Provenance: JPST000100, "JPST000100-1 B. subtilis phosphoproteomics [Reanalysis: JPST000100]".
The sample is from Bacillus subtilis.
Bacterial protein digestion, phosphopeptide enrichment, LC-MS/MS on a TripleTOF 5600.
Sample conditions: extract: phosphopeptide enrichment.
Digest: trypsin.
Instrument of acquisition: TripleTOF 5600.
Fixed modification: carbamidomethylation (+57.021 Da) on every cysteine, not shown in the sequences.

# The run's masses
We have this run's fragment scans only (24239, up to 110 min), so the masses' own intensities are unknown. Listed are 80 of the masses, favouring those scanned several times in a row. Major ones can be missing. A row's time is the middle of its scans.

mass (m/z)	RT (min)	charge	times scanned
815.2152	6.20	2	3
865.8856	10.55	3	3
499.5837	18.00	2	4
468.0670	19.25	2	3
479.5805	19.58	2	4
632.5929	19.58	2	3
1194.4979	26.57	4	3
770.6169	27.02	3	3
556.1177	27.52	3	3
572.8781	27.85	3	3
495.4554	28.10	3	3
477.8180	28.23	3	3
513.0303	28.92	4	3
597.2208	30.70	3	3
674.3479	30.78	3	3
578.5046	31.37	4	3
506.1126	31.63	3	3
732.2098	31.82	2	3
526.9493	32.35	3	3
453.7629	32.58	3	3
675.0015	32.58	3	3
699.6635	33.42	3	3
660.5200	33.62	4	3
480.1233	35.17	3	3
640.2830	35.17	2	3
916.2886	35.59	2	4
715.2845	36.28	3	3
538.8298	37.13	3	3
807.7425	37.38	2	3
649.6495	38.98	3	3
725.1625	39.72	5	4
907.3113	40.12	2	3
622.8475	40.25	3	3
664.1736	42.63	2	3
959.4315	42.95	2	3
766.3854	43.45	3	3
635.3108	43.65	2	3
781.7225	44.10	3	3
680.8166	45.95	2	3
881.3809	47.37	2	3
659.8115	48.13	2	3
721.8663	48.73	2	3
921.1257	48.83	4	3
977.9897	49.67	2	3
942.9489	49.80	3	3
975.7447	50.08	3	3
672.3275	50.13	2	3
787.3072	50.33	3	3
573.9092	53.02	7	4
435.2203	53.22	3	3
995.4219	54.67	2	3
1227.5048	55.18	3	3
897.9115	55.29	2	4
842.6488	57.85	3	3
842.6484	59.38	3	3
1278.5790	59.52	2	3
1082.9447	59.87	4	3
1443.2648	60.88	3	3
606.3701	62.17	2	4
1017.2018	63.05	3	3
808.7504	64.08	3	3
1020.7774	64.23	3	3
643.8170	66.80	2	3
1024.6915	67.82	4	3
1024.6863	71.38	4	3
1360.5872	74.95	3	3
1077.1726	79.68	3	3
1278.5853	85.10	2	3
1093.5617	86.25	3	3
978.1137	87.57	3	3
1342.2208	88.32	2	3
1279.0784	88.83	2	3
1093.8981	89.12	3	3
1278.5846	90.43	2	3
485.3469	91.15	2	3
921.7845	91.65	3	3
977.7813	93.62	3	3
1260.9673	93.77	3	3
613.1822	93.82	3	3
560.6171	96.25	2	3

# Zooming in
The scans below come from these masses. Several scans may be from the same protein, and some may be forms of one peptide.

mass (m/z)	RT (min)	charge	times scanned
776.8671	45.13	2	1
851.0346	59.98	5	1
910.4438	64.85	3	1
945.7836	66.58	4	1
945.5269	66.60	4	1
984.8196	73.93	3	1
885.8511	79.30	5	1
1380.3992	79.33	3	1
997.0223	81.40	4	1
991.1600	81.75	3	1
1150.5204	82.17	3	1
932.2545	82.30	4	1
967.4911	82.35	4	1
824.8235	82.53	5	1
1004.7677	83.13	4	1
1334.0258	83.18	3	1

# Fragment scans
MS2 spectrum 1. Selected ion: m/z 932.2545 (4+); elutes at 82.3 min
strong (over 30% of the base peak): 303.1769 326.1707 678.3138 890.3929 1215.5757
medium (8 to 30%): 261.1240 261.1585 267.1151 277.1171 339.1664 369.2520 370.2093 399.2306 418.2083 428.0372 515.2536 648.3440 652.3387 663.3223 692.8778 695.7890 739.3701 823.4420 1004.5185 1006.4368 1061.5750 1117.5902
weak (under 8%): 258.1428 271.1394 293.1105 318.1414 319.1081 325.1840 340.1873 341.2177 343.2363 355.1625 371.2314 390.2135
Proposed sequence: VGVLTKPSLEMSAAVLGVLKAGAAFVPIDPDYPDQR as its M+1 isotope (0.60)
Explained peaks: 261.1240 (YP internal), 271.1394 (AGAA internal), 303.1769 (y2), 326.1707 (PID internal), 341.2177 (AVLG internal), 343.2363 (LTK internal), 369.2520 (b4), 371.2314 (GVLT internal), 418.2083 (y3), 515.2536 (y4), 648.3440 (b13-H2O²⁺), 678.3138 (y5), 692.8778 (b14²⁺), 890.3929 (y7), 1215.5757 (y10)

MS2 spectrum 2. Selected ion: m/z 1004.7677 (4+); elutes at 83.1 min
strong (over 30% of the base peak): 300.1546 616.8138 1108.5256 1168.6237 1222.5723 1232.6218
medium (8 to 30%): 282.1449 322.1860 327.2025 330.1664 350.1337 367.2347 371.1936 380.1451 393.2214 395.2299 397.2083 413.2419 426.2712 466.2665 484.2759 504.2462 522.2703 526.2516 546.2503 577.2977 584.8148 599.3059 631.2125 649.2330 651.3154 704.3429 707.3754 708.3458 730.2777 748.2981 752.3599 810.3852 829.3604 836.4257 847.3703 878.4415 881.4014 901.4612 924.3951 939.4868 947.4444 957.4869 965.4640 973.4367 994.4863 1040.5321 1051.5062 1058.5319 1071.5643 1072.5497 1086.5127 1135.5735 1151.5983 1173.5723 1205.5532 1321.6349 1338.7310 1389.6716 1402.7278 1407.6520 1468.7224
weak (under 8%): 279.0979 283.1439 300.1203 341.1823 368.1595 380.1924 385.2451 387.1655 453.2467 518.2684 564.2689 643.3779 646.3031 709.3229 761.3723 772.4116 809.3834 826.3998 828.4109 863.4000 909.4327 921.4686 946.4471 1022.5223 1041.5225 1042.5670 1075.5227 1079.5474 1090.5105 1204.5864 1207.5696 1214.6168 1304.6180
Proposed sequence: EVALADGSTLTYDALVVGLGSVTAYFGIPGLEENSM(ox)VLK (0.90)
Explained peaks: 282.1449 (b3-H2O), 300.1546 (b3), 327.2025 (VGLG internal), 350.1337 (YDA internal), 368.1595 (YFG internal), 371.1936 (ALAD internal), 380.1451 (TYD internal), 385.2451 (a4), 395.2299 (b4-H2O), 397.2083 (PGLE internal), 413.2419 (b4), 466.2665 (b5-H2O), 484.2759 (b5), 526.2516 (PGLEE internal), 584.8148 (y11-CH4SO²⁺), 599.3059 (b6), 616.8138 (y11²⁺), 643.3779 (y6-CH4SO), 707.3754 (y6), 826.3998 (b9-H2O), 836.4257 (y7), 901.4612 (y8-CH4SO), 939.4868 (b10-H2O), 947.4444 (y8-H2O), 957.4869 (b10), 965.4640 (y8), 1040.5321 (b11-H2O), 1058.5319 (b11), 1071.5643 (y10-CH4SO), 1135.5735 (y10), 1168.6237 (y11-CH4SO), 1214.6168 (y11-H2O), 1232.6218 (y11), 1338.7310 (y13-CH4SO), 1389.6716 (b14-H2O), 1402.7278 (y13), 1407.6520 (b14)

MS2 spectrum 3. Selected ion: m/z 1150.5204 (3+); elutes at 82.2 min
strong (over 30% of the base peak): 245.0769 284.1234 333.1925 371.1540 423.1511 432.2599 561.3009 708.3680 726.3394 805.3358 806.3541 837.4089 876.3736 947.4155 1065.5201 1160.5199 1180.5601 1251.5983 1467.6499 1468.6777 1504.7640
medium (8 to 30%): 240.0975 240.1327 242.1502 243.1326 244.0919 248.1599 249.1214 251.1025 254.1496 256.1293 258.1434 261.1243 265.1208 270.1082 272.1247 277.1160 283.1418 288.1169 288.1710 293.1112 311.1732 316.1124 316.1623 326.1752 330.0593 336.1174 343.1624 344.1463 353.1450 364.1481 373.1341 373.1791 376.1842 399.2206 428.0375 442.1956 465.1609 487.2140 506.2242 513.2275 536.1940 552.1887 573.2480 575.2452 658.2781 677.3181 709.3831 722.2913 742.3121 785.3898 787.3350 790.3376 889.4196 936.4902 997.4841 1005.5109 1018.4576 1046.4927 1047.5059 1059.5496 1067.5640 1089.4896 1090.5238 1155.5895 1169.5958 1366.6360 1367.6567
Proposed sequence: VNPGESAAYEAAVSYGDEAVTDADEVEFEVWK as its M+2 isotope (0.99)
Explained peaks: 240.1327 (AVS-H2O internal), 242.1502 (AAV internal), 258.1434 (AVS internal), 270.1082 (ESA-H2O internal), 272.1247 (EAA internal), 284.1234 (PGE internal), 288.1169 (ESA internal), 311.1732 (b3), 316.1124 (DEA internal), 316.1623 (y2-NH3), 333.1925 (y2), 336.1174 (YGD internal), 344.1463 (DEV internal), 364.1481 (AYE internal), 371.1540 (PGES internal), 373.1341 (GDEA internal), 376.1842 (VEF internal), 423.1511 (SYGD internal), 432.2599 (y3), 442.1956 (PGESA internal), 465.1609 (YGDE internal), 513.2275 (PGESAA internal), 561.3009 (y4), 708.3680 (y5), 726.3394 (b8), 837.4089 (y6), 889.4196 (b9), 936.4902 (y7), 1018.4576 (b10), 1047.5059 (y8-H2O), 1065.5201 (y8), 1089.4896 (b11), 1160.5199 (b12), 1180.5601 (y9), 1251.5983 (y10), 1366.6360 (y11), 1467.6499 (y12)

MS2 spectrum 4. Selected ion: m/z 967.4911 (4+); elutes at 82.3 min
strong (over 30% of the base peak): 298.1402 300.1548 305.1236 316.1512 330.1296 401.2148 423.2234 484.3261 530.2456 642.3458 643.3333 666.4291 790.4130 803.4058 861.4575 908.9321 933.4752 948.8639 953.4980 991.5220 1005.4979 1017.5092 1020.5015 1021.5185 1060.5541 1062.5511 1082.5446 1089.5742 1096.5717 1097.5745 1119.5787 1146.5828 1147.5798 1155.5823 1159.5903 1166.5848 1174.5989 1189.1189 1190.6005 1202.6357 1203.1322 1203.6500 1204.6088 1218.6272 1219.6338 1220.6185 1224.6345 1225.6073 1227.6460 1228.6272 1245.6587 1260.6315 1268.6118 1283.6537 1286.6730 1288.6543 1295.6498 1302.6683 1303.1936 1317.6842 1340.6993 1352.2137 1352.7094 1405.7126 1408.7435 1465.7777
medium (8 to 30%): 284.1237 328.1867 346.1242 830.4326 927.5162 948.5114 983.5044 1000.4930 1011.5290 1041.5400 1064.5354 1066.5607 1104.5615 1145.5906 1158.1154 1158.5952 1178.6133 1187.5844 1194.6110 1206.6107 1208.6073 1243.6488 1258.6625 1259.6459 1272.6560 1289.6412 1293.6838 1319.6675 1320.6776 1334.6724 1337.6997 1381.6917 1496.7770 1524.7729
Proposed sequence: LETEDYDAIILAAAGLSRMGWKQDVVTEFLEPER as its M+1 isotope (0.85)
Explained peaks: 300.1548 (DAI internal), 346.1242 (TED internal), 401.2148 (y3), 643.3333 (y5), 790.4130 (y6), 1017.5092 (b19²⁺), 1020.5015 (y8), 1060.5541 (y17²⁺), 1119.5787 (y9), 1189.1189 (y20²⁺), 1194.6110 (b22-NH3²⁺), 1203.1322 (b22²⁺), 1208.6073 (y32³⁺), 1218.6272 (y10), 1219.6338 (y10 13C), 1224.6345 (y21²⁺), 1286.6730 (y23-H2O²⁺), 1295.6498 (y23²⁺), 1352.2137 (y24²⁺), 1352.7094 (y24²⁺ 13C), 1408.7435 (y25²⁺)

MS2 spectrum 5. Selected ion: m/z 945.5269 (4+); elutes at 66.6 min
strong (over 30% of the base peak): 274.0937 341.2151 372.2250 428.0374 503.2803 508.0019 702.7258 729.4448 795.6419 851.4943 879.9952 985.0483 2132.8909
Proposed sequence: LVQLEEKRHLLLIDMHHIITDGSSTGILIGDLAK (0.30) / LVQLEEKRHLLLIDMHHIITDGSSTGILIGDIAK (0.30)
The sequence fits with Ile and with Leu.
Explained peaks (top candidate): 341.2151 (b3), 503.2803 (y5), 702.7258 (b17³⁺), 729.4448 (y7), 985.0483 (b16²⁺)

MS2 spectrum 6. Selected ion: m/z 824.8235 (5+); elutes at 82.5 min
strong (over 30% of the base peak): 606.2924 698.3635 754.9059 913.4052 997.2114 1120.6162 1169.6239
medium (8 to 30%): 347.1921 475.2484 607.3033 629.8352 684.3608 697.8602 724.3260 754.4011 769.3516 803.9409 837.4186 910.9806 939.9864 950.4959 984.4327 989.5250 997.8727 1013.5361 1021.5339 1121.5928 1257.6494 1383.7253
Proposed sequence: TEAGDHLLIAVHHLVVDGVSWRILLEDFASGYMQAEK (0.90)
Explained peaks: 347.1921 (y3), 475.2484 (y4), 606.2924 (y5), 697.8602 (b13²⁺), 724.3260 (b7), 754.4011 (b14²⁺), 754.9059 (b14²⁺ 13C), 769.3516 (y6), 803.9409 (b15²⁺), 837.4186 (b8), 910.9806 (b17²⁺), 913.4052 (y8), 950.4959 (b9), 984.4327 (y9), 997.2114 (b27³⁺), 1021.5339 (b10), 1120.6162 (b11), 1257.6494 (b12)

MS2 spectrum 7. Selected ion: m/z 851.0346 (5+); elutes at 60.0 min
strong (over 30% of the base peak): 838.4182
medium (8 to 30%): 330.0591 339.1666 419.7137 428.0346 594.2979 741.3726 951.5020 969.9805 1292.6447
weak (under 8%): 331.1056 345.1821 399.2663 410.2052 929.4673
Proposed sequence: ALLQLAM(ox)EHEIHHKGNLFVYVREMGHTELPFYQQR (0.50) / ALLQLAMEHEIHHKGNLFVYVREM(ox)GHTELPFYQQR (0.10)
Localization is not certain.
Explained peaks (top candidate): 410.2052 (FVY internal), 419.7137 (y6²⁺), 594.2979 (y4), 741.3726 (y5), 838.4182 (y6), 951.5020 (y7), 1292.6447 (y21²⁺)

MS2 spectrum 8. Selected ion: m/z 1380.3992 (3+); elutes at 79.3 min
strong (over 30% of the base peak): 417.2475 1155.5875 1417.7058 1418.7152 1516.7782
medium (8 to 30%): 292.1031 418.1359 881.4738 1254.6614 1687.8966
Proposed sequence: EQQAELSILHVGREAVVTTSSLTGIVYVPEHFIDEIR as its M+3 isotope (0.50) / EQ(deam)QAELSILHVGREAVVTTSSLTGIVYVPEHFIDEIR as its M+2 isotope (0.05)
A deamidated peptide is hard to tell from a heavier isotope of the unmodified one.
Explained peaks (top candidate): 417.2475 (y3), 1155.5875 (y9), 1254.6614 (y10), 1417.7058 (y11), 1418.7152 (y11 13C), 1516.7782 (y12)

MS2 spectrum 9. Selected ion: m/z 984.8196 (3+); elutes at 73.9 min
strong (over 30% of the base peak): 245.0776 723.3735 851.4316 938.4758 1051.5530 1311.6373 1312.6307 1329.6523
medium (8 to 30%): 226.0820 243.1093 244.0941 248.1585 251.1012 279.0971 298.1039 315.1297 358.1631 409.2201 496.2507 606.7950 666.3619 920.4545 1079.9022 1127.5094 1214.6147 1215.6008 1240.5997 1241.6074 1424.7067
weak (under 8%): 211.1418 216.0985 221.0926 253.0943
Proposed sequence: DEIIEEFHNIAIAQDYISQGGLSYAR (0.99)
Explained peaks: 216.0985 (SQ internal), 243.1093 (QGG internal), 244.0941 (QD internal), 245.0776 (b2), 251.1012 (SY internal), 279.0971 (DY internal), 315.1297 (AQD internal), 358.1631 (b3), 409.2201 (y3), 496.2507 (y4), 666.3619 (y6), 723.3735 (y7), 851.4316 (y8), 920.4545 (y9-H2O), 938.4758 (y9), 1051.5530 (y10), 1127.5094 (b9), 1214.6147 (y11), 1240.5997 (b10), 1241.6074 (y22²⁺), 1311.6373 (b11), 1312.6307 (y12-NH3), 1329.6523 (y12), 1424.7067 (b12)

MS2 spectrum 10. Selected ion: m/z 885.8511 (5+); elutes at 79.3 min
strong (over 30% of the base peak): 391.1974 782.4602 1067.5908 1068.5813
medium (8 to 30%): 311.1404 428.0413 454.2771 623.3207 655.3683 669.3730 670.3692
Proposed sequence: NLYFVCLTHFSETVDGYVAFKPINLDNTVGEVLSQHGLK (0.60)
Explained peaks: 311.1404 (YF internal), 391.1974 (b3), 454.2771 (y4), 669.3730 (y6), 782.4602 (y7), 1067.5908 (y10)

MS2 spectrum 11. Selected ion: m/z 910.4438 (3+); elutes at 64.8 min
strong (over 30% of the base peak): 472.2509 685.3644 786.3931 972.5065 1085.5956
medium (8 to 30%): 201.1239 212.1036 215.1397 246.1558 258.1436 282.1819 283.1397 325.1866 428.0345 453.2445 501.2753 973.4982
Proposed sequence: VTVEYYGAQT(ph)PLNQLSSINVPEAR (0.55) / VTVEYY(ph)GAQTPLNQLSSINVPEAR (0.15) / VTVEY(ph)YGAQTPLNQLSSINVPEAR (0.15)
Localization is not certain.
Explained peaks (top candidate): 201.1239 (b2), 246.1558 (y2), 282.1819 (b3-H2O), 325.1866 (PLN internal), 453.2445 (PLNQ internal), 472.2509 (y4), 685.3644 (y6), 972.5065 (y9), 1085.5956 (y10)

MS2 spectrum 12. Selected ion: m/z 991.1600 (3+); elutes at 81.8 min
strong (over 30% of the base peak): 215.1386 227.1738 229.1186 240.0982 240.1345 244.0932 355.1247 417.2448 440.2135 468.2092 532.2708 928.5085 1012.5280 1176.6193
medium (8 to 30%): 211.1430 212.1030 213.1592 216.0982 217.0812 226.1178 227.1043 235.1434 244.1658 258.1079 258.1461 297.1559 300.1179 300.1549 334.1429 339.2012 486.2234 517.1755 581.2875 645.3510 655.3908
Proposed sequence: EQDLLLSCGETISSVVFTSM(ox)LLDNGVK (0.60)
Explained peaks: 240.0982 (b2-H2O), 258.1079 (b2), 355.1247 (b3-H2O), 417.2448 (y4), 468.2092 (b4-H2O), 486.2234 (b4), 532.2708 (y5), 581.2875 (b5-H2O), 645.3510 (y6), 928.5085 (y9-CH4SO), 1176.6193 (y11-CH4SO)

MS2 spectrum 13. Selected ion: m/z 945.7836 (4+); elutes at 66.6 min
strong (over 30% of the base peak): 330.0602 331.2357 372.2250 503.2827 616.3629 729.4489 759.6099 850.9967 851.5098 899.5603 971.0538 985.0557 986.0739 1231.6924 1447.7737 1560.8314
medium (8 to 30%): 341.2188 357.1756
Proposed sequence: LVQLEEKRHLLLIDMHHIITDGSSTGILIGDLAK as its M+1 isotope (0.45) / LVQLEEKRHLLLIDMHHIITDGSSTGILIGDIAK as its M+1 isotope (0.45)
The sequence fits with Ile and with Leu.
Explained peaks (top candidate): 331.2357 (y3), 341.2188 (b3), 357.1756 (GDLA internal), 503.2827 (y5), 616.3629 (y6), 729.4489 (y7), 850.9967 (b14²⁺), 899.5603 (y9), 985.0557 (b16²⁺), 1231.6924 (y13), 1447.7737 (y15), 1560.8314 (y16)

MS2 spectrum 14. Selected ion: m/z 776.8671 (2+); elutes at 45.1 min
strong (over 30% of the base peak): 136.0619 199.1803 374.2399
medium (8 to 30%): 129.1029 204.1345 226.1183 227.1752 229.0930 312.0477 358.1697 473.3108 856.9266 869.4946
Proposed sequence: IIEDDGGS(ph)NVVGLGK (0.90)
Explained peaks: 129.1029 (y1-H2O), 199.1803 (a2), 204.1345 (y2), 227.1752 (b2), 374.2399 (y4), 473.3108 (y5), 869.4946 (y10-H3PO4)

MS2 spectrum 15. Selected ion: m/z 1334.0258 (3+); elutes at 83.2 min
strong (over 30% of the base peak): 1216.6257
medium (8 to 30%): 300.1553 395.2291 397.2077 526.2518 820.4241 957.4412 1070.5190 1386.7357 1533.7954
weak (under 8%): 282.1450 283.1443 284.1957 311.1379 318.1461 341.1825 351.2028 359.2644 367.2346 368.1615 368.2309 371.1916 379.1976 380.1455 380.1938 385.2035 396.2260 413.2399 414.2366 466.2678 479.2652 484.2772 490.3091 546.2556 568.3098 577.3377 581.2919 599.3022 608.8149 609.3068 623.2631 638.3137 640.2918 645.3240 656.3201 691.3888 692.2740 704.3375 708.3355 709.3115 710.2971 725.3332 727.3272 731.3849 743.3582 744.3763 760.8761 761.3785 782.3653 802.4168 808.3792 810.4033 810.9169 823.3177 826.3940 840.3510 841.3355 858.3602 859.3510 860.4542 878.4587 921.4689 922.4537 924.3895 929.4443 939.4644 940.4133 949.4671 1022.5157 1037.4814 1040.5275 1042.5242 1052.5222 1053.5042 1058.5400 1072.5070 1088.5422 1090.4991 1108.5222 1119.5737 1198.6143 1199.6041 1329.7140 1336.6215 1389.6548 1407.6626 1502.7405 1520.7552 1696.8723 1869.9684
Relative to scan 2, the neutral mass is about 15.99 Da lighter. The peaks in common include that scan's b3, b4, b5, b6, b11 and b14. Shifted by that mass: that scan's y6 to 691.3888, y7 to 820.4241, y8 to 949.4671, y10 to 1119.5737, y11 to 1216.6257.
Proposed sequence: EVALADGSTLTYDALVVGLGSVTAYFGIPGLEENSMVLK (0.99)
Explained peaks: 282.1450 (b3-H2O), 283.1443 (YF-CO internal), 284.1957 (VAL internal), 300.1553 (b3), 311.1379 (YF internal), 318.1461 (SMV internal), 359.2644 (y3), 368.1615 (YFG internal), 371.1916 (ALAD internal), 380.1455 (TYD internal), 395.2291 (b4-H2O), 397.2077 (PGLE internal), 413.2399 (b4), 466.2678 (b5-H2O), 484.2772 (b5), 490.3091 (y4), 526.2518 (PGLEE internal), 577.3377 (y5), 581.2919 (b6-H2O), 599.3022 (b6), 608.8149 (y11²⁺), 638.3137 (b7-H2O), 640.2918 (PGLEEN internal), 656.3201 (b7), 691.3888 (y6), 743.3582 (b8), 802.4168 (y7-H2O), 820.4241 (y7), 826.3940 (b9-H2O), 939.4644 (b10-H2O), 949.4671 (y8), 1040.5275 (b11-H2O), 1058.5400 (b11), 1119.5737 (y10), 1198.6143 (y11-H2O), 1199.6041 (y11-NH3), 1216.6257 (y11), 1329.7140 (y12), 1336.6215 (b13), 1386.7357 (y13), 1389.6548 (b14-H2O), 1407.6626 (b14), 1502.7405 (b15-H2O), 1520.7552 (b15), 1533.7954 (y14), 1696.8723 (y15)

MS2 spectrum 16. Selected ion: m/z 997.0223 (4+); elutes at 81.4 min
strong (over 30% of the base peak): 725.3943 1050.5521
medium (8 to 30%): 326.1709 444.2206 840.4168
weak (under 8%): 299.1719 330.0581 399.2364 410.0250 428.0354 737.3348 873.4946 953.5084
Proposed sequence: GETAAIM(ox)NDRSVETVVGMLAVLKAGAAYVPLDPALPGDR as its M+1 isotope (0.30) / GETAAIMNDRSVETVVGM(ox)LAVLKAGAAYVPLDPALPGDR as its M+1 isotope (0.25)
Localization is not certain.
Explained peaks (top candidate): 326.1709 (PLD internal), 444.2206 (y4), 725.3943 (y7), 737.3348 (b14-H2O²⁺), 840.4168 (y8), 953.5084 (y9), 1050.5521 (y10)

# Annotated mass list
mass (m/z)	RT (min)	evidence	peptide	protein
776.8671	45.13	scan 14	IIEDDGGS(ph)NVVGLGK	greA
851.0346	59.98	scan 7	ALLQLAM(ox)EHEIHHKGNLFVYVREMGHTELPFYQQR (only a guess)	yjoA, if the peptide is right
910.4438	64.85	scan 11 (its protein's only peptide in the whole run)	VTVEYYGAQT(ph)PLNQLSSINVPEAR (site uncertain)	frr (rests on one peptide)
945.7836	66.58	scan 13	LVQLEEKRHLLLIDMHHIITDGSSTGILIGDLAK as its M+1 isotope (I or L uncertain)	srfAB
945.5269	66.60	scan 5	LVQLEEKRHLLLIDMHHIITDGSSTGILIGDLAK (only a guess)	srfAB, if the peptide is right
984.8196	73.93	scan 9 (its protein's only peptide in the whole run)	DEIIEEFHNIAIAQDYISQGGLSYAR	fliG (rests on one peptide)
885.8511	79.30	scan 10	NLYFVCLTHFSETVDGYVAFKPINLDNTVGEVLSQHGLK (uncertain)	gpmI, if the peptide is right
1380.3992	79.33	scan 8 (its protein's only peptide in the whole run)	EQQAELSILHVGREAVVTTSSLTGIVYVPEHFIDEIR as its M+3 isotope (only a guess)	yxiE, if the peptide is right (rests on one peptide)
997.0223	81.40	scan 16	GETAAIM(ox)NDRSVETVVGMLAVLKAGAAYVPLDPALPGDR as its M+1 isotope (only a guess)	srfAB, if the peptide is right
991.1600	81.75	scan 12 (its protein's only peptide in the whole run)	EQDLLLSCGETISSVVFTSM(ox)LLDNGVK (uncertain)	dapG, if the peptide is right (rests on one peptide)
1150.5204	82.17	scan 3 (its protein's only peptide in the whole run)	VNPGESAAYEAAVSYGDEAVTDADEVEFEVWK as its M+2 isotope	ytkA (rests on one peptide)
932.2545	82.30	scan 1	VGVLTKPSLEMSAAVLGVLKAGAAFVPIDPDYPDQR as its M+1 isotope (uncertain)	srfAB (or a close relative), if the peptide is right
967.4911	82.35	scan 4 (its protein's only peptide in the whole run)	LETEDYDAIILAAAGLSRMGWKQDVVTEFLEPER as its M+1 isotope	hemC (rests on one peptide)
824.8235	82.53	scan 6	TEAGDHLLIAVHHLVVDGVSWRILLEDFASGYMQAEK	srfAB
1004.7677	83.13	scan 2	EVALADGSTLTYDALVVGLGSVTAYFGIPGLEENSM(ox)VLK	yjlD
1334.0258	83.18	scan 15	EVALADGSTLTYDALVVGLGSVTAYFGIPGLEENSMVLK	yjlD

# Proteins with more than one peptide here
- Scans 6 and 13: 2 peptides of Surfactin synthase subunit 2 (srfAB, Q04747). These scans cover residues 1167-1200 and 3240-3276 of its 3583 residues. Scans 1, 5 and 16 may belong here too.